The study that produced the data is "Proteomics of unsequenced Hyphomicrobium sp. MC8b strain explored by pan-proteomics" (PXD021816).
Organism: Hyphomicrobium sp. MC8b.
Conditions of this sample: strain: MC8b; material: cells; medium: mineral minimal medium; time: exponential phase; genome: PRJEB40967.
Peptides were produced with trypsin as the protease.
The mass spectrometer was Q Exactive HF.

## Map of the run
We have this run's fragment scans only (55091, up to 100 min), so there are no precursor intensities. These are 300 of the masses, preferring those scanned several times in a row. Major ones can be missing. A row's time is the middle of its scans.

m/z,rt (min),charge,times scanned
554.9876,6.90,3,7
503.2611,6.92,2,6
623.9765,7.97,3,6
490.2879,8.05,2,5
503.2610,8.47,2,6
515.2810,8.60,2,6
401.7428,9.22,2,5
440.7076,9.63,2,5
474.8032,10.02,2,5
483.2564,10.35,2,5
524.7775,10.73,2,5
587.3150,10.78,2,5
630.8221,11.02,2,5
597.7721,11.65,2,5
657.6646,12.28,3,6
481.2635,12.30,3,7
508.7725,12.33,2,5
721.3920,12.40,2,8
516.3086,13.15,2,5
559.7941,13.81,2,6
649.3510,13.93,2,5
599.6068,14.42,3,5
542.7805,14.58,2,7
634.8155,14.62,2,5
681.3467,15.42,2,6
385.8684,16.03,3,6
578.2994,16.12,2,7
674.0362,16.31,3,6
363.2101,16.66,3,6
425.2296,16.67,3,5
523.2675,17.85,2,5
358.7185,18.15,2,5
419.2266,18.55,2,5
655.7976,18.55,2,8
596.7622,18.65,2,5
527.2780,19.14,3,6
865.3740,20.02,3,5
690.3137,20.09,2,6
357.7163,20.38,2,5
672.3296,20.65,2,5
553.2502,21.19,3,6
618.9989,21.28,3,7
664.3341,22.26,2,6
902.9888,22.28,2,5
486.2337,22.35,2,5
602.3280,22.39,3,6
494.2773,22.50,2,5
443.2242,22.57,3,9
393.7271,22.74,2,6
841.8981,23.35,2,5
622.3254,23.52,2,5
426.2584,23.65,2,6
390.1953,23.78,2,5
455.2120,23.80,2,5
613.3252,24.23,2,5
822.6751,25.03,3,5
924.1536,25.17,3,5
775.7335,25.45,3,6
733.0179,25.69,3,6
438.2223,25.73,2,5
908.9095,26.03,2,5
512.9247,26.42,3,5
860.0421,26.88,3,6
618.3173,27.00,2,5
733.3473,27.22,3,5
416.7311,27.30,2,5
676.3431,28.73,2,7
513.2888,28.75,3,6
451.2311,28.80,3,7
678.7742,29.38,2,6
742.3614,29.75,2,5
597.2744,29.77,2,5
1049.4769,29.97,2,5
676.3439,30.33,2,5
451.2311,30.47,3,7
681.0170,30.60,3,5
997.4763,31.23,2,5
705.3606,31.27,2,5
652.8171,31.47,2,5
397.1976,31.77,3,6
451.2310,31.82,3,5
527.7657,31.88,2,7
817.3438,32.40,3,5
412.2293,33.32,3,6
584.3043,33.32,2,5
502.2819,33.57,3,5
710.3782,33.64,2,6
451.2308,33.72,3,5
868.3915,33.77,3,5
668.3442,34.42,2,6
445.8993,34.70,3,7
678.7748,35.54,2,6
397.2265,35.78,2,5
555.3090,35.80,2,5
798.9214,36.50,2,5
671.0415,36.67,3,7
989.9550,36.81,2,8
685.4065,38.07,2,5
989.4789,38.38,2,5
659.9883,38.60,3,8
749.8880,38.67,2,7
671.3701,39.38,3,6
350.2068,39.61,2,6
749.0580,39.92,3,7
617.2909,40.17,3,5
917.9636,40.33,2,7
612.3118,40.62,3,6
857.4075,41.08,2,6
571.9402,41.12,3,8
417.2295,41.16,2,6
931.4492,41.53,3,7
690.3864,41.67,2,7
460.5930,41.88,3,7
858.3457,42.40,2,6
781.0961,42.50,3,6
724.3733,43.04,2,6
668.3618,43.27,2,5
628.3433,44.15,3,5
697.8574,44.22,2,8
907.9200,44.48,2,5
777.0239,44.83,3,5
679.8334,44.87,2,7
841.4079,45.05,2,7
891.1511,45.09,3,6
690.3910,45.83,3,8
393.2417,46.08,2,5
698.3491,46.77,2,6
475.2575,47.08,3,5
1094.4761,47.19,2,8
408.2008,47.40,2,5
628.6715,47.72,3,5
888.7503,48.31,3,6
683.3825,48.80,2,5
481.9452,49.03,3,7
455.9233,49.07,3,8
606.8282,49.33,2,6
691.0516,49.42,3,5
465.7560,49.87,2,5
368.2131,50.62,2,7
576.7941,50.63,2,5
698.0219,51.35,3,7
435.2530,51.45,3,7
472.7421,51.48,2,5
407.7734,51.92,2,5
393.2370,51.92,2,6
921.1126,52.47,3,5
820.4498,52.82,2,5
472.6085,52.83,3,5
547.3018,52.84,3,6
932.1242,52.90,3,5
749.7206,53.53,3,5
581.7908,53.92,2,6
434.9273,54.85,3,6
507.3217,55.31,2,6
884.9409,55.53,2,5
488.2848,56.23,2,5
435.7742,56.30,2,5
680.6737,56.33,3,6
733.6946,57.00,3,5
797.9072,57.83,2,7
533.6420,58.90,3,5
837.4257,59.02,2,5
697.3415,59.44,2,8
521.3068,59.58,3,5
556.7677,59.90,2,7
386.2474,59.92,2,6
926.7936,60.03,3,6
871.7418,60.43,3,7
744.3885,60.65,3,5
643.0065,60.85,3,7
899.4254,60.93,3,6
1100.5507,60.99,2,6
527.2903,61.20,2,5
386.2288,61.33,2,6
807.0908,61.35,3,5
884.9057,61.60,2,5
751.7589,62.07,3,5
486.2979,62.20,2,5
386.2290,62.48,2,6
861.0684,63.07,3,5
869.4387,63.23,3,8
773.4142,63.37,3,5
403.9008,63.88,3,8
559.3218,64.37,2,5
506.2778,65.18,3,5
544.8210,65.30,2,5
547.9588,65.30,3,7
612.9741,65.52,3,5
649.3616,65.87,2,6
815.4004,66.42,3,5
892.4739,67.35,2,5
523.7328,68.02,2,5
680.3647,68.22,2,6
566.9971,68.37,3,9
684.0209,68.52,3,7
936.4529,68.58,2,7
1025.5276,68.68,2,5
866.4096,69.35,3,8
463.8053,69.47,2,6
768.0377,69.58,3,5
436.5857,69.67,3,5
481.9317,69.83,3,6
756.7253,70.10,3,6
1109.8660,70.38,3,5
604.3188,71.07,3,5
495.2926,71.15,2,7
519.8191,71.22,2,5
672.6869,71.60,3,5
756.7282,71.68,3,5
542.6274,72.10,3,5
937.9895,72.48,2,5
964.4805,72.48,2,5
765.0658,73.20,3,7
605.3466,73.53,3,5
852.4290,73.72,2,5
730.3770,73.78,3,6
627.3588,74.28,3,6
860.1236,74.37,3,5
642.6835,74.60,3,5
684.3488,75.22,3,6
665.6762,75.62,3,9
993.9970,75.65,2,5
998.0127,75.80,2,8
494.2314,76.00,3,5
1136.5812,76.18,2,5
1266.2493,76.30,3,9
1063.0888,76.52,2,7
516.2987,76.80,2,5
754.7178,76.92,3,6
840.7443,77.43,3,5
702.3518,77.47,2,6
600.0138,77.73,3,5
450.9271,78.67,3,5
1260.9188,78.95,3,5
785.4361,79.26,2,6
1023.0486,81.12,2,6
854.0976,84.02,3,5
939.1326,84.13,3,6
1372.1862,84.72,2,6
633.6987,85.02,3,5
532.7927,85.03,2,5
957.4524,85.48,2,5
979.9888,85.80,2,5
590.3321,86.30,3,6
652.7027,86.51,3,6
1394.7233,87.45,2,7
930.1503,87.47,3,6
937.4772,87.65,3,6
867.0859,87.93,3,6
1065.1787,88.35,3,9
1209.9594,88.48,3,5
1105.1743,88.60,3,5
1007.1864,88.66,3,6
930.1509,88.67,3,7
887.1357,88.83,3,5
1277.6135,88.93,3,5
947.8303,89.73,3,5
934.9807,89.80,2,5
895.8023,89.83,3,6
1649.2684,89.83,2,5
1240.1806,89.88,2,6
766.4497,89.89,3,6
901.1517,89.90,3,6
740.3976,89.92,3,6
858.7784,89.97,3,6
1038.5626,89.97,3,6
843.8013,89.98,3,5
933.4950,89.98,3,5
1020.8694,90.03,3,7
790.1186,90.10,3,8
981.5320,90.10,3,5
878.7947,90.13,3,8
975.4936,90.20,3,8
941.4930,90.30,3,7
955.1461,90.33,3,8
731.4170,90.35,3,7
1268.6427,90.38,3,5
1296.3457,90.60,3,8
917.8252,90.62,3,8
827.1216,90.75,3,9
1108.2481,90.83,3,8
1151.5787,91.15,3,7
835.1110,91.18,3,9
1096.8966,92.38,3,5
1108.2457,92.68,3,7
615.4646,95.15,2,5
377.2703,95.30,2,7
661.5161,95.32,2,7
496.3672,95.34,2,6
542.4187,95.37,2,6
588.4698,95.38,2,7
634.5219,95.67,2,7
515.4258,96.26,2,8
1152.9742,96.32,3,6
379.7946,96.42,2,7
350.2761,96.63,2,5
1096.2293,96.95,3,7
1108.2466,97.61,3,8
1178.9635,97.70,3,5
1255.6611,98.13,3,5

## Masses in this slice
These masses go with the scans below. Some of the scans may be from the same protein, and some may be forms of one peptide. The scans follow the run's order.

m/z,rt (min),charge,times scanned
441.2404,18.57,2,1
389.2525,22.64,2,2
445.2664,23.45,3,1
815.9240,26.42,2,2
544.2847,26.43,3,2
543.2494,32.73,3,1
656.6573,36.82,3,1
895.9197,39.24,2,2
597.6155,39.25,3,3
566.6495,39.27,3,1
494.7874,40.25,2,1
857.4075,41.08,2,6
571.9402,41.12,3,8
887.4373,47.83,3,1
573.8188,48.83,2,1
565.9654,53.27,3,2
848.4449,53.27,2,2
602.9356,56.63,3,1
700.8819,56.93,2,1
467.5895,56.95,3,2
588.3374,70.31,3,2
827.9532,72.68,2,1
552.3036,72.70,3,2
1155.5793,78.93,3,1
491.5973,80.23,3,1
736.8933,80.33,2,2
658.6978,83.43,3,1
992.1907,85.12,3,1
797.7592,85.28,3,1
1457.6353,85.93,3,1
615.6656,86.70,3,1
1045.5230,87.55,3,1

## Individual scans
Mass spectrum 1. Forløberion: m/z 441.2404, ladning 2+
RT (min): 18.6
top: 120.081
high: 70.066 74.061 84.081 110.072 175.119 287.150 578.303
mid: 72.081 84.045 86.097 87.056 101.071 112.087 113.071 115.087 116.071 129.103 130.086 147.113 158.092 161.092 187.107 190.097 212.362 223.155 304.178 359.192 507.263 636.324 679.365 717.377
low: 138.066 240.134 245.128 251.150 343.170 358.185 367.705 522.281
Peptide: FRAFNAR
Confidence: 0.99
Source protein: SnoaL-like domain-containing protein (SAMN04488557_4082, A0A1I7NWN4, Hyphomicrobium facile)
Fragment annotation: [(87.06, "Imm-N"), (112.09, "Imm-R-NH3"), (120.08, "Imm-F"), (158.09, "y1-NH3"), (175.12, "y1"), (287.15, "b2-NH3"), (304.18, "b2"), (343.17, "y3-NH3"), (358.19, "b3-NH3"), (359.19, "y6-NH3++"), (367.71, "y6++"), (507.26, "y4"), (522.28, "b4"), (578.30, "y5"), (636.32, "b5"), (717.38, "y6-NH3")]

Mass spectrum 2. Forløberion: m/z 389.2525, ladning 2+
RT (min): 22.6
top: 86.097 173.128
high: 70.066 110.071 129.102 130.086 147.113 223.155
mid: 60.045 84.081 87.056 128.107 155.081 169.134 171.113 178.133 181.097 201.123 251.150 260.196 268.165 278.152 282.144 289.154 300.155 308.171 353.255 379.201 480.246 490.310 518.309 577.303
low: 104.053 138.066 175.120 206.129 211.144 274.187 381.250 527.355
Peptide: HIGPLIK
Confidence: 0.95
Source protein: NADH-quinone oxidoreductase (SAMN04488557_2061, A0A1I7NG55, Hyphomicrobium facile)
Fragment annotation: [(70.07, "Imm-P"), (84.08, "Imm-K-NH3"), (86.10, "Imm-L/I"), (110.07, "Imm-H"), (129.10, "y1-H2O"), (130.09, "y1-NH3"), (147.11, "y1"), (155.08, "GP internal"), (171.11, "IG internal"), (211.14, "PL internal"), (223.16, "a2"), (251.15, "b2"), (260.20, "y2"), (268.17, "IGP internal"), (308.17, "b3"), (381.25, "IGPL internal"), (490.31, "a5"), (518.31, "b5"), (527.36, "y5")]

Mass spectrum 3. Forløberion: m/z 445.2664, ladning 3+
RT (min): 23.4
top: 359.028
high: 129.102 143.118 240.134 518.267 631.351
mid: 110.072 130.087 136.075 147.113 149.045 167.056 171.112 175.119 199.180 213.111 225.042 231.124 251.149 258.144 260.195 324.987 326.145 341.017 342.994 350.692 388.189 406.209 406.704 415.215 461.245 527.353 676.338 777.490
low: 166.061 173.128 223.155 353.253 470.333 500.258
Compared with scan 2, the neutral mass is about 556.29 Da heavier. Shared peaks include scan 2's y1, y2 and y5.
Peptide: AVEEKHIGPLIK
Confidence: 0.95
Source protein: NADH-quinone oxidoreductase (SAMN04488557_2061, A0A1I7NG55, Hyphomicrobium facile)
Fragment annotation: [(110.07, "Imm-H"), (129.10, "y1-H2O"), (130.09, "y1-NH3"), (143.12, "a2"), (147.11, "y1"), (171.11, "b2"), (260.20, "y2"), (470.33, "y4"), (527.35, "y5"), (676.34, "b6-H2O"), (777.49, "y7")]

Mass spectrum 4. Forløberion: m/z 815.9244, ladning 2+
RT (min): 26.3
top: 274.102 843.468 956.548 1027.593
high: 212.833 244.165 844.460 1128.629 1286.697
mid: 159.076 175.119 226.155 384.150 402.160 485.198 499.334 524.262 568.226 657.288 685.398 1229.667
Peptide: TGDAGTTALGTGERVPK
Confidence: 0.99
Source protein: Corrinoid adenosyltransferase (SAMN04488557_3625, A0A1I7NU80, Hyphomicrobium facile)
Fragment annotation: [(159.08, "b2"), (226.16, "y2-H2O"), (244.17, "y2"), (274.10, "b3"), (384.15, "b5-H2O"), (402.16, "b5"), (485.20, "b6-H2O"), (499.33, "y4"), (657.29, "b8-H2O"), (685.40, "y6"), (843.47, "y8"), (956.55, "y9"), (1027.59, "y10"), (1128.63, "y11"), (1229.67, "y12"), (1286.70, "y13")]

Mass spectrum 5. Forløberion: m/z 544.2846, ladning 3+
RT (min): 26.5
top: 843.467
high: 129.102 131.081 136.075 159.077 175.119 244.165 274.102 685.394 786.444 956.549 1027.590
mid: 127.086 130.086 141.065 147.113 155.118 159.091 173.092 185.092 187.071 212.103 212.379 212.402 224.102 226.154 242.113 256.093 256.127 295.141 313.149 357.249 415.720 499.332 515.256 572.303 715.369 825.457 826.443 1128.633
The same neutral mass as scan 4, at another charge and at about the same time. Shared peaks include scan 4's b3, y2, y4, y6, y8, y9, y10 and y11.
Peptide: TGDAGTTALGTGERVPK
Confidence: 0.99
Source protein: Corrinoid adenosyltransferase (SAMN04488557_3625, A0A1I7NU80, Hyphomicrobium facile)
Fragment annotation: [(129.10, "y1-H2O"), (130.09, "y1-NH3"), (131.08, "a2"), (141.07, "b2-H2O"), (147.11, "y1"), (159.08, "b2"), (173.09, "TA internal"), (187.07, "DA internal"), (226.15, "y2-H2O"), (244.17, "y2"), (256.09, "b3-H2O"), (274.10, "b3"), (499.33, "y4"), (685.39, "y6"), (786.44, "y7"), (825.46, "y8-H2O"), (826.44, "y8-NH3"), (843.47, "y8"), (956.55, "y9"), (1027.59, "y10"), (1128.63, "y11")]

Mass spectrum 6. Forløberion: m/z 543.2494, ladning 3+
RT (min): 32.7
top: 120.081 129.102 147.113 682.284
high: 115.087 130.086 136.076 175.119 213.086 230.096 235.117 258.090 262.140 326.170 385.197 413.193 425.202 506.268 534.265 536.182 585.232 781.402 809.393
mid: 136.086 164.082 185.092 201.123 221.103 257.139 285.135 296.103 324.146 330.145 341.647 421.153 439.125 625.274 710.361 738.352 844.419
Peptide: AGFHPDLAHPC[Carbamidomethyl]YDK
Confidence: 0.99
Source protein: Spermidine/putrescine transport system substrate-binding protein (SAMN04488557_2335, A0A1I7NIJ7, Hyphomicrobium facile)
Fragment annotation: [(120.08, "Imm-F"), (129.10, "y1-H2O"), (130.09, "y1-NH3"), (136.08, "Imm-Y"), (147.11, "y1"), (185.09, "PD-CO internal"), (213.09, "PD internal"), (230.10, "PC[Carbamidomethyl]-CO internal"), (235.12, "HP internal"), (257.14, "FH-CO internal"), (258.09, "PC[Carbamidomethyl] internal"), (262.14, "y2"), (285.14, "FH internal"), (326.17, "PDL internal"), (341.65, "y5++"), (385.20, "a4"), (413.19, "b4"), (421.15, "PC[Carbamidomethyl]Y internal"), (425.20, "y3"), (439.13, "C[Carbamidomethyl]YD internal"), (534.27, "PDLAH internal"), (536.18, "PC[Carbamidomethyl]YD internal"), (585.23, "y4"), (625.27, "b6"), (682.28, "y5"), (710.36, "a7"), (738.35, "b7"), (781.40, "a8"), (809.39, "b8")]

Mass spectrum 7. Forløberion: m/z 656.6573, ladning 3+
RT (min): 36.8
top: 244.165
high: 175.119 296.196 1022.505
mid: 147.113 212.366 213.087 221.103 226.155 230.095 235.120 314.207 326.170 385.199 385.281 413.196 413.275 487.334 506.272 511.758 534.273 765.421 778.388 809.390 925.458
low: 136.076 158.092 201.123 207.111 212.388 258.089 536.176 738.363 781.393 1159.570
Relative to scan 6, this peptide measures about 340.22 Da heavier. Shared peaks include that scan's b4, b7 and b8. Moved by the same mass, divided by the ion's charge: scan 6's y1 to 487.33 (y4 here), y3 to 765.42 (y6 here), y4 to 925.46 (y7 here), y5 to 1022.51 (y8 here), y5++ to 511.76 (y8++ here).
Peptide: AGFHPDLAHPC[Carbamidomethyl]YDKIAR
Confidence: 0.99
Source protein: Spermidine/putrescine transport system substrate-binding protein (SAMN04488557_2335, A0A1I7NIJ7, Hyphomicrobium facile)
Fragment annotation: [(136.08, "Imm-Y"), (158.09, "y1-NH3"), (175.12, "y1"), (326.17, "PDL internal"), (385.20, "a4"), (413.20, "b4"), (487.33, "y4"), (511.76, "y8++"), (738.36, "b7"), (765.42, "y6"), (778.39, "y13++"), (809.39, "b8"), (925.46, "y7"), (1022.51, "y8"), (1159.57, "y9")]

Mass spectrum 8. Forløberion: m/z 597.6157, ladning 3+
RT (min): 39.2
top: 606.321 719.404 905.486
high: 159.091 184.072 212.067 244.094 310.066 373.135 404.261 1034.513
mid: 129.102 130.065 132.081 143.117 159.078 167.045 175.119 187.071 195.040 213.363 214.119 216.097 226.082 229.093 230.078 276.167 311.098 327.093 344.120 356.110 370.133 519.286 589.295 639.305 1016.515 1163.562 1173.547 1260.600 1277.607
Peptide: NNDAVNEEWISDKTR
Confidence: 0.99
Source protein: NADH-quinone oxidoreductase (SAMN04488557_2061, A0A1I7NG55, Hyphomicrobium facile)
Fragment annotation: [(159.08, "DA-CO internal"), (159.09, "Imm-W"), (175.12, "y1"), (187.07, "DA internal"), (212.07, "b2-NH3"), (214.12, "VN internal"), (216.10, "NE-CO internal"), (226.08, "NE-H2O internal"), (229.09, "b2"), (230.08, "ND internal"), (244.09, "NE internal"), (276.17, "y2"), (327.09, "b3-NH3"), (344.12, "b3"), (373.14, "NEE internal"), (404.26, "y3"), (519.29, "y4"), (589.30, "y5-NH3"), (606.32, "y5"), (639.31, "y10++"), (719.40, "y6"), (905.49, "y7"), (1016.52, "y8-H2O"), (1034.51, "y8"), (1163.56, "y9"), (1260.60, "y10-NH3"), (1277.61, "y10")]

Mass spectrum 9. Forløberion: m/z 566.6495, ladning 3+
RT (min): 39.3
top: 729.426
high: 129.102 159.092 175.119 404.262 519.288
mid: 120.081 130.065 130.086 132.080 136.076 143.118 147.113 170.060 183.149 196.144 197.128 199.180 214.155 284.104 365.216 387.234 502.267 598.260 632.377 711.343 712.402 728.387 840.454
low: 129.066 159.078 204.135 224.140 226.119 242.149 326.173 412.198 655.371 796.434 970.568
Peptide: WNKEGLLQPIDTKR
Confidence: 0.90
Source protein: Spermidine/putrescine transport system substrate-binding protein (SAMN04488557_2335, A0A1I7NIJ7, Hyphomicrobium facile)
Fragment annotation: [(159.09, "Imm-W"), (175.12, "y1"), (214.16, "LQ-CO internal"), (226.12, "QP internal"), (242.15, "LQ internal"), (284.10, "b2-NH3"), (326.17, "PID internal"), (365.22, "y6++"), (387.23, "y3-NH3"), (404.26, "y3"), (412.20, "b3-NH3"), (502.27, "y4-NH3"), (519.29, "y4"), (598.26, "b5-NH3"), (632.38, "y5"), (711.34, "b6-NH3"), (712.40, "y6-NH3"), (729.43, "y6"), (840.45, "y7-NH3"), (970.57, "y8")]

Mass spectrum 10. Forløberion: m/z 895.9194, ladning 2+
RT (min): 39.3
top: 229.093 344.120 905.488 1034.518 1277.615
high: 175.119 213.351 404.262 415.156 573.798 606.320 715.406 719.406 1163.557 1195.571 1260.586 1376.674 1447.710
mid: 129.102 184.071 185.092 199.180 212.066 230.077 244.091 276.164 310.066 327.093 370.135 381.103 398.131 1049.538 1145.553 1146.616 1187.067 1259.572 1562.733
Same neutral mass as scan 8, at another charge and at about the same time. Recurring here: scan 8's y2, y3, y5, y6, y7, y8, y9 and y10.
Peptide: NNDAVNEEWISDKTR
Confidence: 0.99
Source protein: NADH-quinone oxidoreductase (SAMN04488557_2061, A0A1I7NG55, Hyphomicrobium facile)
Fragment annotation: [(175.12, "y1"), (212.07, "b2-NH3"), (229.09, "b2"), (230.08, "ND internal"), (244.09, "NE internal"), (276.16, "y2"), (327.09, "b3-NH3"), (344.12, "b3"), (398.13, "b4-NH3"), (404.26, "y3"), (415.16, "b4"), (606.32, "y5"), (719.41, "y6"), (905.49, "y7"), (1034.52, "y8"), (1145.55, "y9-H2O"), (1163.56, "y9"), (1260.59, "y10-NH3"), (1277.62, "y10"), (1376.67, "y11"), (1447.71, "y12"), (1562.73, "y13")]

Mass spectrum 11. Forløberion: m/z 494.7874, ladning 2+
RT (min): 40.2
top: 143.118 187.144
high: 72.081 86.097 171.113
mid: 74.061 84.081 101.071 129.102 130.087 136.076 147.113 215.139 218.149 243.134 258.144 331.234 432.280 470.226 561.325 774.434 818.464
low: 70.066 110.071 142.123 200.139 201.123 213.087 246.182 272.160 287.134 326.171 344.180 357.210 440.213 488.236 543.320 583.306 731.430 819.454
Peptide: AVSGLETLAK
Confidence: 0.99
Source protein: NADH-quinone oxidoreductase (SAMN04488557_2061, A0A1I7NG55, Hyphomicrobium facile)
Fragment annotation: [(72.08, "Imm-V"), (74.06, "Imm-T"), (84.08, "Imm-K-NH3"), (86.10, "Imm-L/I"), (129.10, "y1-H2O"), (130.09, "y1-NH3"), (143.12, "a2"), (147.11, "y1"), (171.11, "b2"), (187.14, "TL-CO internal"), (200.14, "y2-H2O"), (201.12, "y2-NH3"), (215.14, "TL internal"), (218.15, "y2"), (243.13, "LE internal"), (258.14, "b3"), (272.16, "y5-H2O++"), (326.17, "LET-H2O internal"), (331.23, "y3"), (344.18, "LET internal"), (357.21, "y7-H2O++"), (432.28, "y4"), (561.33, "y5"), (731.43, "y7"), (818.46, "y8")]

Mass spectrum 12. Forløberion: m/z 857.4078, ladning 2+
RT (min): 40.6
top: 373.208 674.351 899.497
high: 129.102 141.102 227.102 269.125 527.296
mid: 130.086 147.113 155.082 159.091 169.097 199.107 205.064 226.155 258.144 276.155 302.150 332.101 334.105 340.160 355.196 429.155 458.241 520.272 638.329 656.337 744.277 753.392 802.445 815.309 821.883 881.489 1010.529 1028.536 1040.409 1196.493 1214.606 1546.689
Peptide: APGNC[Carbamidomethyl]WEPKPGFPEK
Confidence: 0.99
Fragment annotation: [(129.10, "y1-H2O"), (130.09, "y1-NH3"), (141.10, "a2"), (147.11, "y1"), (155.08, "PG internal"), (159.09, "Imm-W"), (169.10, "b2"), (199.11, "EP-CO internal"), (226.16, "PK internal"), (227.10, "EP internal"), (258.14, "y2-H2O"), (269.13, "PGN internal"), (276.16, "y2"), (302.15, "PGF internal"), (332.10, "GNC[Carbamidomethyl] internal"), (340.16, "b4"), (355.20, "y3-H2O"), (373.21, "y3"), (429.16, "PGNC[Carbamidomethyl] internal"), (520.27, "y4"), (527.30, "PKPGF internal"), (656.34, "y6-H2O"), (674.35, "y6"), (744.28, "PGNC[Carbamidomethyl]WE internal"), (802.45, "y7"), (815.31, "b7"), (821.88, "y14++"), (881.49, "y8-H2O"), (899.50, "y8"), (1010.53, "y9-H2O"), (1028.54, "y9"), (1214.61, "y10")]

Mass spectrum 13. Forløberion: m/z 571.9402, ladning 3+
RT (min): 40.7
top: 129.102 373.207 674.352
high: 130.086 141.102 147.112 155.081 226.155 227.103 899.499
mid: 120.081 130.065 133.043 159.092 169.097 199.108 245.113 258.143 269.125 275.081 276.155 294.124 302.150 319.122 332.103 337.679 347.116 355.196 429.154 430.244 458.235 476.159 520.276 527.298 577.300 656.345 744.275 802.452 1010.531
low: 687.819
Same neutral mass as scan 12, in a different charge state and at about the same time. Recurring here: scan 12's b2, y1, y2, y3, y4, y6, y7 and y8.
Peptide: APGNC[Carbamidomethyl]WEPKPGFPEK
Confidence: 0.99
Fragment annotation: [(120.08, "Imm-F"), (129.10, "y1-H2O"), (130.09, "y1-NH3"), (133.04, "Imm-C(cam)"), (141.10, "a2"), (147.11, "y1"), (155.08, "PG internal"), (159.09, "Imm-W"), (169.10, "b2"), (199.11, "EP-CO internal"), (226.16, "PK internal"), (227.10, "EP internal"), (258.14, "y2-H2O"), (269.13, "PGN internal"), (275.08, "NC[Carbamidomethyl] internal"), (276.16, "y2"), (302.15, "PGF internal"), (319.12, "C[Carbamidomethyl]W-CO internal"), (332.10, "GNC[Carbamidomethyl] internal"), (337.68, "y6++"), (347.12, "C[Carbamidomethyl]W internal"), (355.20, "y3-H2O"), (373.21, "y3"), (429.15, "PGNC[Carbamidomethyl] internal"), (430.24, "KPGF internal"), (476.16, "C[Carbamidomethyl]WE internal"), (520.28, "y4"), (527.30, "PKPGF internal"), (577.30, "y5"), (656.35, "y6-H2O"), (674.35, "y6"), (744.28, "PGNC[Carbamidomethyl]WE internal"), (802.45, "y7"), (899.50, "y8"), (1010.53, "y9-H2O")]

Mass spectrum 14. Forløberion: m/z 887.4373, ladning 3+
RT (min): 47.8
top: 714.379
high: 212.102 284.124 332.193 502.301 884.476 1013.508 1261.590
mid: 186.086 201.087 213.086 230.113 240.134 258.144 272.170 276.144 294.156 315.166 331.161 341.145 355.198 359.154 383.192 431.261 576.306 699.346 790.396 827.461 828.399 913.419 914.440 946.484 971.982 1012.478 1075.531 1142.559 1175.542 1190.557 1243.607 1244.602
Peptide: AAAE[Methyl]FNVHGTYKNTEEGLPDAVGQK
Confidence: 0.35
Source protein: SnoaL-like domain-containing protein (SAMN04488557_4082, A0A1I7NWN4, Hyphomicrobium facile), if the peptide is right
Fragment annotation: [(186.09, "GQ internal"), (213.09, "PD internal"), (258.14, "y2-NH3"), (284.12, "PDA internal"), (294.16, "VHG internal"), (315.17, "y3-NH3"), (332.19, "y3"), (383.19, "GLPD internal"), (431.26, "y4"), (502.30, "y5"), (699.35, "b7-H2O"), (714.38, "y7"), (827.46, "y8"), (884.48, "y9"), (1012.48, "b10"), (1013.51, "y10"), (1142.56, "y11"), (1175.54, "b11"), (1243.61, "y12"), (1244.60, "y12 M+1")]

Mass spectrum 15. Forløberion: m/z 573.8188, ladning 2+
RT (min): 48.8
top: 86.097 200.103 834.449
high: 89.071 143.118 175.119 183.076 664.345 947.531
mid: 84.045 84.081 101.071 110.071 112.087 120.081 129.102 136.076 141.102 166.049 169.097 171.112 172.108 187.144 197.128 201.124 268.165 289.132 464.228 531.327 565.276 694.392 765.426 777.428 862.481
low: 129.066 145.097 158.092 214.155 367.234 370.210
Peptide: none found

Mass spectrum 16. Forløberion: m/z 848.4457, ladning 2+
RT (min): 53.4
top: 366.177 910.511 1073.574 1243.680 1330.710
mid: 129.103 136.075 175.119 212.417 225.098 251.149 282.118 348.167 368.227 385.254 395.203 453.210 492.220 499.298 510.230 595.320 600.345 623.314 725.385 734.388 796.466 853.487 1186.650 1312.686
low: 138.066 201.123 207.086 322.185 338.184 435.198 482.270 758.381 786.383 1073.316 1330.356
Peptide: DLHSGIYGGPVTNPIR
Confidence: 0.99
Source protein: Peptidase M20 dimerisation domain-containing protein (HYPDE_28503, N0BB82, Hyphomicrobium denitrificans)
Fragment annotation: [(136.08, "Imm-Y"), (175.12, "y1"), (201.12, "a2"), (207.09, "HS-H2O internal"), (225.10, "HS internal"), (251.15, "LH internal"), (282.12, "HSG internal"), (338.18, "a3"), (348.17, "b3-H2O"), (366.18, "b3"), (368.23, "y3-NH3"), (385.25, "y3"), (395.20, "LHSG internal"), (435.20, "b4-H2O"), (453.21, "b4"), (482.27, "y4-NH3"), (492.22, "b5-H2O"), (499.30, "y4"), (510.23, "b5"), (595.32, "a6"), (600.35, "y5"), (623.31, "b6"), (725.39, "y14-H2O++"), (734.39, "y14++"), (758.38, "a7"), (786.38, "b7"), (796.47, "y7"), (853.49, "y8"), (910.51, "y9"), (1073.57, "y10"), (1186.65, "y11"), (1243.68, "y12"), (1330.71, "y13")]

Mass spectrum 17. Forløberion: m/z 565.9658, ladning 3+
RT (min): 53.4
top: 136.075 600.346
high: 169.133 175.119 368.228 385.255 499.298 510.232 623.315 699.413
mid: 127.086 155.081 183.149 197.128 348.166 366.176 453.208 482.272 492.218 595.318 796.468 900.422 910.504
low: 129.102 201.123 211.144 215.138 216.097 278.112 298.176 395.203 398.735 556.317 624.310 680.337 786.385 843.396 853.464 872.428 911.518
Same neutral mass as scan 16, at another charge and at about the same time. Recurring here: scan 16's b6, b7, y1, y3, y4, y5, y7 and y9.
Peptide: DLHSGIYGGPVTNPIR
Confidence: 0.99
Source protein: Peptidase M20 dimerisation domain-containing protein (HYPDE_28503, N0BB82, Hyphomicrobium denitrificans)
Fragment annotation: [(127.09, "GP-CO internal"), (136.08, "Imm-Y"), (155.08, "GP internal"), (169.13, "PV-CO internal"), (175.12, "y1"), (183.15, "PI-CO internal"), (197.13, "PV internal"), (201.12, "a2"), (211.14, "PI internal"), (216.10, "TN internal"), (278.11, "YGG internal"), (298.18, "PVT internal"), (348.17, "b3-H2O"), (366.18, "b3"), (368.23, "y3-NH3"), (385.26, "y3"), (395.20, "LHSG internal"), (398.74, "y7++"), (453.21, "b4"), (482.27, "y4-NH3"), (492.22, "b5-H2O"), (499.30, "y4"), (510.23, "b5"), (595.32, "a6"), (600.35, "y5"), (623.32, "b6"), (699.41, "y6"), (786.39, "b7"), (796.47, "y7"), (843.40, "b8"), (872.43, "a9"), (900.42, "b9"), (910.50, "y9")]

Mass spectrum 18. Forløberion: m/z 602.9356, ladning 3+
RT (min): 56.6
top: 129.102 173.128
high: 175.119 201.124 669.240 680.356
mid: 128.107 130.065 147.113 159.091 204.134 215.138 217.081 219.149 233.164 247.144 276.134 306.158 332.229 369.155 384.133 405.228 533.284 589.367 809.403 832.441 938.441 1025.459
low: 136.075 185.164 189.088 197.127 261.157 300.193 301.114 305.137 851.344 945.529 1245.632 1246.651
Peptide: DMHGGNGISEEFQVMR
Confidence: 0.99
Source protein: glutaryl-CoA dehydrogenase (ETF) (SAMN04488557_0199, A0A1I7MTX7, Hyphomicrobium facile)
Fragment annotation: [(175.12, "y1"), (306.16, "y2"), (384.13, "b3"), (405.23, "y3"), (533.28, "y4"), (669.24, "b7"), (680.36, "y5"), (809.40, "y6"), (851.34, "b9-H2O"), (938.44, "y7"), (1025.46, "y8")]

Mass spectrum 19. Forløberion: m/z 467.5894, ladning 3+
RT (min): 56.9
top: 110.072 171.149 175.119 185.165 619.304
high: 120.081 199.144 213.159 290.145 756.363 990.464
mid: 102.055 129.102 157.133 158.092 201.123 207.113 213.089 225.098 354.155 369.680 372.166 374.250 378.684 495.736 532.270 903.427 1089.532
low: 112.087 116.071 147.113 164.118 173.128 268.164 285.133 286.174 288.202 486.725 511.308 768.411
Peptide: LVVVSFHSLEDR
Confidence: 0.99
Source protein: Ribosomal RNA small subunit methyltransferase H (rsmH, A0A1I7MU35, Hyphomicrobium facile)
Fragment annotation: [(102.06, "Imm-E"), (110.07, "Imm-H"), (112.09, "Imm-R-NH3"), (120.08, "Imm-F"), (158.09, "y1-NH3"), (171.15, "VV-CO internal"), (173.13, "SL-CO internal"), (175.12, "y1"), (185.17, "a2"), (199.14, "VV internal"), (201.12, "SL internal"), (213.16, "b2"), (225.10, "HS internal"), (268.16, "VVS-H2O internal"), (285.13, "FH internal"), (286.17, "VVS internal"), (290.15, "y2"), (354.16, "SFH-H2O internal"), (369.68, "y6-H2O++"), (372.17, "SFH internal"), (378.68, "y6++"), (486.73, "y8-H2O++"), (495.74, "y8++"), (532.27, "y4"), (619.30, "y5"), (756.36, "y6"), (903.43, "y7"), (990.46, "y8"), (1089.53, "y9")]

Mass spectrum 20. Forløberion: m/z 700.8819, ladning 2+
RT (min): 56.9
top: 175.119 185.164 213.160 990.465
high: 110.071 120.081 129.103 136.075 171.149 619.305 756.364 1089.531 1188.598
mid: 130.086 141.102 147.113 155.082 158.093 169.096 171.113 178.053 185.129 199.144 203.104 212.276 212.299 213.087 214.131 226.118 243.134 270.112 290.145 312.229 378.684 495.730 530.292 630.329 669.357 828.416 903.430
The same neutral mass as scan 19, at another charge and at about the same time. Recurring here: scan 19's y2, y5, y6, y6++, y7, y8, y8++ and y9.
Peptide: LVVVSFHSLEDR
Confidence: 0.99
Source protein: Ribosomal RNA small subunit methyltransferase H (rsmH, A0A1I7MU35, Hyphomicrobium facile)
Fragment annotation: [(110.07, "Imm-H"), (120.08, "Imm-F"), (158.09, "y1-NH3"), (171.15, "VV-CO internal"), (175.12, "y1"), (185.16, "a2"), (199.14, "VV internal"), (213.16, "b2"), (243.13, "LE internal"), (290.15, "y2"), (312.23, "b3"), (378.68, "y6++"), (495.73, "y8++"), (619.31, "y5"), (756.36, "y6"), (903.43, "y7"), (990.47, "y8"), (1089.53, "y9"), (1188.60, "y10")]

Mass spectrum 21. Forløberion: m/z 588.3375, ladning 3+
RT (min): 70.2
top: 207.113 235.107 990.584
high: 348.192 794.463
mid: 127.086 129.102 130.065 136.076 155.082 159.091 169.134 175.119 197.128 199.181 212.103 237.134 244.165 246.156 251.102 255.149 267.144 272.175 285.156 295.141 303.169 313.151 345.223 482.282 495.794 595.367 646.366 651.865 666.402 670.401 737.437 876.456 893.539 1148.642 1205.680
Peptide: none found

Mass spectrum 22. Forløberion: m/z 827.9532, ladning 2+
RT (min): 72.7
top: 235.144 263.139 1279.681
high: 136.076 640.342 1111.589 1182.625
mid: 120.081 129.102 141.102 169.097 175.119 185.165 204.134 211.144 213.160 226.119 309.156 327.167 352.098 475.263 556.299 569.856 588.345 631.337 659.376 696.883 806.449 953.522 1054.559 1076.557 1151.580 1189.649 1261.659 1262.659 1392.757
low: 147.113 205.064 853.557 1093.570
Peptide: YVLPAGTFFAIRDGK
Confidence: 0.99
Source protein: SnoaL-like domain-containing protein (SAMN04488557_4082, A0A1I7NWN4, Hyphomicrobium facile)
Fragment annotation: [(120.08, "Imm-F"), (129.10, "y1-H2O"), (136.08, "Imm-Y"), (141.10, "PA-CO internal"), (147.11, "y1"), (169.10, "PA internal"), (185.17, "VL-CO internal"), (204.13, "y2"), (211.14, "LP internal"), (213.16, "VL internal"), (226.12, "PAG internal"), (235.14, "a2"), (263.14, "b2"), (327.17, "PAGT internal"), (475.26, "y4"), (556.30, "y10++"), (588.35, "y5"), (631.34, "y12-H2O++"), (640.34, "y12++"), (659.38, "y6"), (696.88, "y13++"), (806.45, "y7"), (953.52, "y8"), (1054.56, "y9"), (1093.57, "y10-H2O"), (1111.59, "y10"), (1182.63, "y11"), (1261.66, "y12-H2O"), (1262.66, "y12-NH3"), (1279.68, "y12"), (1392.76, "y13")]

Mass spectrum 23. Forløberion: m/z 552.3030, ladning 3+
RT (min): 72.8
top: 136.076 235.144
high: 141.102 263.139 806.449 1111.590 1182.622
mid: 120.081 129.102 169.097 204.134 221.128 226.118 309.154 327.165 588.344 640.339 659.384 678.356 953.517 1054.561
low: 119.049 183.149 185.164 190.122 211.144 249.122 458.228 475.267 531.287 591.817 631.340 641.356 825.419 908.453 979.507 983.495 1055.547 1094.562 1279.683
Same neutral mass as scan 22, at another charge and at about the same time. The peaks in common include scan 22's y6, y7, y8, y9, y10, y11, y12 and y12++.
Peptide: YVLPAGTFFAIRDGK
Confidence: 0.99
Source protein: SnoaL-like domain-containing protein (SAMN04488557_4082, A0A1I7NWN4, Hyphomicrobium facile)
Fragment annotation: [(120.08, "Imm-F"), (129.10, "y1-H2O"), (136.08, "Imm-Y"), (141.10, "PA-CO internal"), (169.10, "PA internal"), (183.15, "LP-CO internal"), (204.13, "y2"), (211.14, "LP internal"), (221.13, "TF-CO internal"), (226.12, "PAG internal"), (235.14, "a2"), (249.12, "TF internal"), (263.14, "b2"), (327.17, "PAGT internal"), (458.23, "y4-NH3"), (475.27, "y4"), (588.34, "y5"), (591.82, "y11++"), (631.34, "y12-H2O++"), (640.34, "y12++"), (659.38, "y6"), (806.45, "y7"), (953.52, "y8"), (1054.56, "y9"), (1094.56, "y10-NH3"), (1111.59, "y10"), (1182.62, "y11"), (1279.68, "y12")]

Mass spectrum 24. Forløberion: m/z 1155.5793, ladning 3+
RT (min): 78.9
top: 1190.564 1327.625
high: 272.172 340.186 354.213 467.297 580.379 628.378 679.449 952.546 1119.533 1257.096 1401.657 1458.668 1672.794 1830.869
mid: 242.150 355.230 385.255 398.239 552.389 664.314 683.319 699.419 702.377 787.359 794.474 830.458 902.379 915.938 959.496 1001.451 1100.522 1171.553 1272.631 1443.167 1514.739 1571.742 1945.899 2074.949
Peptide: [Acetyl]-PKQLIIDGAAIEVEDGTTLMHAC[Carbamidomethyl]EM[Oxidation]AGAVIPR
Confidence: 0.70
Runners-up: PK[Acetyl]QLIIDGAAIEVEDGTTLMHAC[Carbamidomethyl]EM[Oxidation]AGAVIPR - 0.15
Too few site-determining ions to place the modification firmly.
Source protein: a variant or close relative of NADH-quinone oxidoreductase (SAMN04488557_2061, A0A1I7NG55, Hyphomicrobium facile)
Fragment annotation under the best match: [(242.15, "QL internal"), (272.17, "y2"), (385.26, "y3"), (467.30, "y4-NH3"), (664.31, "y12++"), (830.46, "y8"), (915.94, "y17++"), (959.50, "y9"), (1119.53, "y10"), (1190.56, "y11"), (1327.63, "y12"), (1458.67, "y13"), (1571.74, "y14"), (1672.79, "y15"), (1830.87, "y17"), (1945.90, "y18"), (2074.95, "y19")]

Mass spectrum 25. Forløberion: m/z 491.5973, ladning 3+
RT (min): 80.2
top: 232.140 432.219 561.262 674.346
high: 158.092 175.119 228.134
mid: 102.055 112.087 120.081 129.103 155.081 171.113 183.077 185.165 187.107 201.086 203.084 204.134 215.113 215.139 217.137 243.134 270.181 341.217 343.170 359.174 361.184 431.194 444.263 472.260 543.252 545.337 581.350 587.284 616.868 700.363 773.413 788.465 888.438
Peptide: IGVAMIDVLEAEGR
Confidence: 0.99
Fragment annotation: [(102.06, "Imm-E"), (112.09, "Imm-R-NH3"), (158.09, "y1-NH3"), (171.11, "b2"), (175.12, "y1"), (183.08, "EA-H2O internal"), (201.09, "EA internal"), (203.08, "AM internal"), (215.11, "y2-NH3"), (215.14, "LE-CO internal"), (228.13, "GVA internal"), (232.14, "y2"), (243.13, "LE internal"), (270.18, "b3"), (341.22, "b4"), (343.17, "y3-H2O"), (359.17, "GVAM internal"), (361.18, "y3"), (431.19, "AMID internal"), (432.22, "y4"), (444.26, "a5"), (472.26, "b5"), (543.25, "y5-H2O"), (561.26, "y5"), (674.35, "y6"), (700.36, "b7"), (773.41, "y7"), (888.44, "y8")]

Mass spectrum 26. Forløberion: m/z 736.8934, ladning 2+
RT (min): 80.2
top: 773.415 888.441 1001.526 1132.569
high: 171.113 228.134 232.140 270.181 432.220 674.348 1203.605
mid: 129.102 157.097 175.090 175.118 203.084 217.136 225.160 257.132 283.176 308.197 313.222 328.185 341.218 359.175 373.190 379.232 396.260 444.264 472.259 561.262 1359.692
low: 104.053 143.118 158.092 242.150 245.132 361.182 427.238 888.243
The same neutral mass as scan 25, at another charge and at about the same time. Shared peaks include scan 25's y1, y2, y3, y4, y5, y6, y7 and y8.
Peptide: IGVAMIDVLEAEGR
Confidence: 0.99
Fragment annotation: [(104.05, "Imm-M"), (129.10, "GV-CO internal"), (143.12, "a2"), (157.10, "GV internal"), (158.09, "y1-NH3"), (171.11, "b2"), (175.09, "AM-CO internal"), (175.12, "y1"), (203.08, "AM internal"), (217.14, "MI-CO internal"), (228.13, "GVA internal"), (232.14, "y2"), (245.13, "MI internal"), (270.18, "b3"), (313.22, "a4"), (328.19, "IDV internal"), (341.22, "b4"), (359.18, "GVAM internal"), (361.18, "y3"), (432.22, "y4"), (444.26, "a5"), (472.26, "b5"), (561.26, "y5"), (674.35, "y6"), (773.42, "y7"), (888.44, "y8"), (1001.53, "y9"), (1132.57, "y10"), (1203.61, "y11"), (1359.69, "y13")]

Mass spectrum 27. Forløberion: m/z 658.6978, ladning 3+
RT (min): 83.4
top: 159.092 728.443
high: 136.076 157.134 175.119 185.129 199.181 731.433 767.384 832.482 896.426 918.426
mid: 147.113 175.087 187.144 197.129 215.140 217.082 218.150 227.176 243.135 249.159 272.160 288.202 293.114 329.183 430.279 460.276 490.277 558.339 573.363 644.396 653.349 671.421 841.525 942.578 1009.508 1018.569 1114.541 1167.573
Peptide: KLADMETEITLGLQAALR as its M+1 isotope
Confidence: 0.99
Source protein: glutaryl-CoA dehydrogenase (ETF) (SAMN04488557_0199, A0A1I7MTX7, Hyphomicrobium facile)
Fragment annotation: [(175.12, "y1"), (272.16, "TLG internal"), (288.20, "y2"), (430.28, "y4"), (558.34, "y5"), (671.42, "y6"), (728.44, "y7"), (841.53, "y8"), (918.43, "b8"), (942.58, "y9"), (1114.54, "b10-H2O")]

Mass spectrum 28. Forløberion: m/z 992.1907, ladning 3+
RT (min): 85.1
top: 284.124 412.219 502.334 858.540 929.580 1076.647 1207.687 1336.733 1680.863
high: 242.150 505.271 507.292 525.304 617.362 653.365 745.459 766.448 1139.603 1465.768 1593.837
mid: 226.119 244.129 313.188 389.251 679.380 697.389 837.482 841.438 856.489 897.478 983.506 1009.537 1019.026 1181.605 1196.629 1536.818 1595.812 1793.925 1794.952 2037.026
Peptide: AAP[Oxidation]AEKIGAIAGDLAGAEEM[Oxidation]FALKDLLTR
Confidence: 0.35
Source protein: NADH-quinone oxidoreductase (SAMN04488557_2061, A0A1I7NG55, Hyphomicrobium facile), if the peptide is right
Fragment annotation: [(242.15, "IGA internal"), (244.13, "KD internal"), (313.19, "GAIA internal"), (389.25, "y3"), (502.33, "y4"), (617.36, "y5"), (679.38, "b7-H2O"), (697.39, "b7"), (745.46, "y6"), (858.54, "y7"), (897.48, "y16++"), (929.58, "y8"), (983.51, "y18++"), (1019.03, "y19++"), (1076.65, "y9"), (1139.60, "y22++"), (1181.61, "b13"), (1680.86, "y15"), (2037.03, "y19")]

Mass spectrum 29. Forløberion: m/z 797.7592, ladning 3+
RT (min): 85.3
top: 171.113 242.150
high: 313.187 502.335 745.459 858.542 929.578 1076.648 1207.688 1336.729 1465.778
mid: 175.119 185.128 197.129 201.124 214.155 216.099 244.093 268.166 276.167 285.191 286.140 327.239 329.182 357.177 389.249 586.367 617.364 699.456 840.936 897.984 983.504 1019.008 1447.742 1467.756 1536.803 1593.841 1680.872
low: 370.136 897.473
Peptide: IGAIAGDLAGAEEM[Oxidation]FALKDLLTR
Confidence: 0.99
Source protein: NADH-quinone oxidoreductase (SAMN04488557_2061, A0A1I7NG55, Hyphomicrobium facile)
Fragment annotation: [(171.11, "b2"), (175.12, "y1"), (185.13, "AI internal"), (214.16, "a3"), (242.15, "b3"), (244.09, "AGD internal"), (276.17, "y2"), (286.14, "GDL internal"), (313.19, "GAIA internal"), (357.18, "IAGD internal"), (389.25, "y3"), (502.34, "y4"), (617.36, "y5"), (745.46, "y6"), (840.94, "y15++"), (858.54, "y7"), (897.47, "y16++"), (929.58, "y8"), (983.50, "y18++"), (1019.01, "y19++"), (1076.65, "y9"), (1680.87, "y15")]

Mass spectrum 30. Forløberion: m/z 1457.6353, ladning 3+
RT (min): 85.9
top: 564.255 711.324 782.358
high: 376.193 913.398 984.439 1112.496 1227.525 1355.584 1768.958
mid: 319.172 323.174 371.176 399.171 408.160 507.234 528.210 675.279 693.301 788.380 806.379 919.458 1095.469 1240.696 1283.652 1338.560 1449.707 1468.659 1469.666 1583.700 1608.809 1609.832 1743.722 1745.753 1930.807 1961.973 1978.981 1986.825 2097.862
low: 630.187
Peptide: EGVMEFLLINHPLDC[Carbamidomethyl]PIC[Carbamidomethyl]DQGGEC[Carbamidomethyl]DLQDQAMAFGMGGSR as its M+3 isotope
Confidence: 0.65
Runners-up: EGVMEFLLINHPLDC[Carbamidomethyl]PIC[Carbamidomethyl]DQ[Deamidated]GGEC[Carbamidomethyl]DLQDQAMAFGMGGSR as its M+2 isotope - 0.35
Deamidation and a 13C precursor both add about 1 Da.
Source protein: NADH-quinone oxidoreductase (SAMN04488557_2061, A0A1I7NG55, Hyphomicrobium facile)
Fragment annotation under the best match: [(319.17, "y3"), (371.18, "C[Carbamidomethyl]PI internal"), (376.19, "y4"), (399.17, "b4-H2O"), (408.16, "MEF internal"), (507.23, "y5"), (528.21, "b5-H2O"), (564.26, "y6"), (675.28, "b6-H2O"), (711.32, "y7"), (782.36, "y8"), (806.38, "b7"), (913.40, "y9"), (919.46, "b8"), (984.44, "y10"), (1095.47, "y11-NH3"), (1112.50, "y11"), (1227.53, "y12"), (1283.65, "b11"), (1338.56, "y13-NH3"), (1355.58, "y13"), (1468.66, "y14"), (1469.67, "y14 M+1"), (1583.70, "y15"), (1608.81, "b14"), (1743.72, "y16"), (1978.98, "b17"), (1986.83, "y19")]

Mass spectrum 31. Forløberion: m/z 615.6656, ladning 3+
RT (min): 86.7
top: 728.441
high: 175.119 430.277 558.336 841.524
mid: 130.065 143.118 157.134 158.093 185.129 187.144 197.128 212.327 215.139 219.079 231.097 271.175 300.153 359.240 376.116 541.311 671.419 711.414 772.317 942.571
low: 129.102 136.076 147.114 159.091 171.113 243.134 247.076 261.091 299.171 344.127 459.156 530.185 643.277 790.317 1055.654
Peptide: LADMETEITLGLQAALR
Confidence: 0.99
Source protein: glutaryl-CoA dehydrogenase (ETF) (SAMN04488557_0199, A0A1I7MTX7, Hyphomicrobium facile)
Fragment annotation: [(143.12, "LG-CO internal"), (157.13, "a2"), (158.09, "y1-NH3"), (171.11, "LG internal"), (175.12, "y1"), (185.13, "b2"), (187.14, "IT-CO internal"), (197.13, "IT-H2O internal"), (215.14, "IT internal"), (219.08, "DM-CO internal"), (231.10, "ET internal"), (243.13, "EI internal"), (247.08, "DM internal"), (261.09, "ME internal"), (271.18, "y2-NH3"), (299.17, "GLQ internal"), (300.15, "b3"), (359.24, "y3"), (376.12, "DME internal"), (430.28, "y4"), (541.31, "y5-NH3"), (558.34, "y5"), (643.28, "b6-H2O"), (671.42, "y6"), (711.41, "y7-NH3"), (728.44, "y7"), (772.32, "b7-H2O"), (841.52, "y8"), (942.57, "y9"), (1055.65, "y10")]

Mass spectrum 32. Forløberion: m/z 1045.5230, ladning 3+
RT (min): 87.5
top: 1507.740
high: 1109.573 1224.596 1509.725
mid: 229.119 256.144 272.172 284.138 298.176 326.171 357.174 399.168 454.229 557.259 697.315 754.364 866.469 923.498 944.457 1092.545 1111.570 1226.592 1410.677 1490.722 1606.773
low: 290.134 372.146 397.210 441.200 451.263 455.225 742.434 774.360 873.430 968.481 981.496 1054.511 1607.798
Peptide: NLPDIQAGDGKVWMVPWDWGNTSILYR as its M+3 isotope
Confidence: 0.80
Runners-up: N[Deamidated]LPDIQAGDGKVWMVPWDWGNTSILYR as its M+2 isotope - 0.10
Deamidation and a 13C precursor both add about 1 Da.
Source protein: Spermidine/putrescine transport system substrate-binding protein (SAMN04488557_2335, A0A1I7NIJ7, Hyphomicrobium facile)
Fragment annotation under the best match: [(229.12, "DI internal"), (256.14, "PW-CO internal"), (284.14, "PW internal"), (326.17, "LPD internal"), (357.17, "DIQ internal"), (399.17, "PWD internal"), (451.26, "y3"), (454.23, "PDIQ internal"), (754.36, "y12++"), (866.47, "y7"), (923.50, "y8"), (1092.55, "b11-NH3"), (1109.57, "b11"), (1224.60, "y10"), (1410.68, "y11"), (1490.72, "y12-NH3"), (1507.74, "y12"), (1606.77, "y13"), (1607.80, "b15-NH3")]

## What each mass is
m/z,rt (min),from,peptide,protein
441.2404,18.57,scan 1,FRAFNAR,SnoaL-like domain-containing protein (A0A1I7NWN4)
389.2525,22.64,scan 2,HIGPLIK,NADH-quinone oxidoreductase (A0A1I7NG55)
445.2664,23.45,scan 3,AVEEKHIGPLIK,NADH-quinone oxidoreductase (A0A1I7NG55)
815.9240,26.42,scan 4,TGDAGTTALGTGERVPK,Corrinoid adenosyltransferase (A0A1I7NU80)
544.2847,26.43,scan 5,TGDAGTTALGTGERVPK,Corrinoid adenosyltransferase (A0A1I7NU80)
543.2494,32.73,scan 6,AGFHPDLAHPC[Carbamidomethyl]YDK,Spermidine/putrescine transport system substrate-binding protein (A0A1I7NIJ7)
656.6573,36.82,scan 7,AGFHPDLAHPC[Carbamidomethyl]YDKIAR,Spermidine/putrescine transport system substrate-binding protein (A0A1I7NIJ7)
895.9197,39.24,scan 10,NNDAVNEEWISDKTR,NADH-quinone oxidoreductase (A0A1I7NG55)
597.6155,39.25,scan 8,NNDAVNEEWISDKTR,NADH-quinone oxidoreductase (A0A1I7NG55)
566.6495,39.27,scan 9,WNKEGLLQPIDTKR,Spermidine/putrescine transport system substrate-binding protein (A0A1I7NIJ7)
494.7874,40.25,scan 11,AVSGLETLAK,NADH-quinone oxidoreductase (A0A1I7NG55)
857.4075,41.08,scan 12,APGNC[Carbamidomethyl]WEPKPGFPEK,-
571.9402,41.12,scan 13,APGNC[Carbamidomethyl]WEPKPGFPEK,-
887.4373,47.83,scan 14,AAAE[Methyl]FNVHGTYKNTEEGLPDAVGQK (only a guess),"SnoaL-like domain-containing protein (A0A1I7NWN4), if the peptide is right"
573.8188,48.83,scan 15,unknown,-
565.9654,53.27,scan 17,DLHSGIYGGPVTNPIR,Peptidase M20 dimerisation domain-containing protein (N0BB82)
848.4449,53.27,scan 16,DLHSGIYGGPVTNPIR,Peptidase M20 dimerisation domain-containing protein (N0BB82)
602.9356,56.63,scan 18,DMHGGNGISEEFQVMR,glutaryl-CoA dehydrogenase (ETF) (A0A1I7MTX7)
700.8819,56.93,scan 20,LVVVSFHSLEDR,rsmH
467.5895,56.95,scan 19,LVVVSFHSLEDR,rsmH
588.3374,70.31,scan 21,unknown,-
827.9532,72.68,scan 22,YVLPAGTFFAIRDGK,SnoaL-like domain-containing protein (A0A1I7NWN4)
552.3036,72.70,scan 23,YVLPAGTFFAIRDGK,SnoaL-like domain-containing protein (A0A1I7NWN4)
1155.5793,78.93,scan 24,[Acetyl]-PKQLIIDGAAIEVEDGTTLMHAC[Carbamidomethyl]EM[Oxidation]AGAVIPR (site uncertain),a variant or close relative of NADH-quinone oxidoreductase (A0A1I7NG55)
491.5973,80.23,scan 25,IGVAMIDVLEAEGR,-
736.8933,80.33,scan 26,IGVAMIDVLEAEGR,-
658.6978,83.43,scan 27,KLADMETEITLGLQAALR as its M+1 isotope,glutaryl-CoA dehydrogenase (ETF) (A0A1I7MTX7)
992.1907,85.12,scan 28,AAP[Oxidation]AEKIGAIAGDLAGAEEM[Oxidation]FALKDLLTR (only a guess),"NADH-quinone oxidoreductase (A0A1I7NG55), if the peptide is right"
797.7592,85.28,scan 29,IGAIAGDLAGAEEM[Oxidation]FALKDLLTR,NADH-quinone oxidoreductase (A0A1I7NG55)
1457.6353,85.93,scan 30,EGVMEFLLINHPLDC[Carbamidomethyl]PIC[Carbamidomethyl]DQGGEC[Carbamidomethyl]DLQDQAMAFGMGGSR as its M+3 isotope (uncertain),NADH-quinone oxidoreductase (A0A1I7NG55)
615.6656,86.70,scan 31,LADMETEITLGLQAALR,glutaryl-CoA dehydrogenase (ETF) (A0A1I7MTX7)
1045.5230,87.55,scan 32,NLPDIQAGDGKVWMVPWDWGNTSILYR as its M+3 isotope (uncertain),Spermidine/putrescine transport system substrate-binding protein (A0A1I7NIJ7)

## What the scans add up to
- Scans 1, 22 and 23: 2 peptides of SnoaL-like domain-containing protein (SAMN04488557_4082, A0A1I7NWN4, Hyphomicrobium facile). These scans cover residues 57-63 and 111-125 of its 144 residues. Scan 14 may belong here too.
- Scans 2, 3, 8, 10, 11, 24, 29 and 30: 7 peptides of NADH-quinone oxidoreductase (SAMN04488557_2061, A0A1I7NG55, Hyphomicrobium facile) or of its close relatives. Scan 28 may belong here too.
- Scans 6, 7, 9 and 32: 4 peptides of Spermidine/putrescine transport system substrate-binding protein (SAMN04488557_2335, A0A1I7NIJ7, Hyphomicrobium facile). These scans cover residues 75-105 and 118-144 of its 354 residues.
- Scans 18, 27 and 31: 3 peptides of glutaryl-CoA dehydrogenase (ETF) (SAMN04488557_0199, A0A1I7MTX7, Hyphomicrobium facile). These scans cover residues 295-312 and 347-362 of its 395 residues.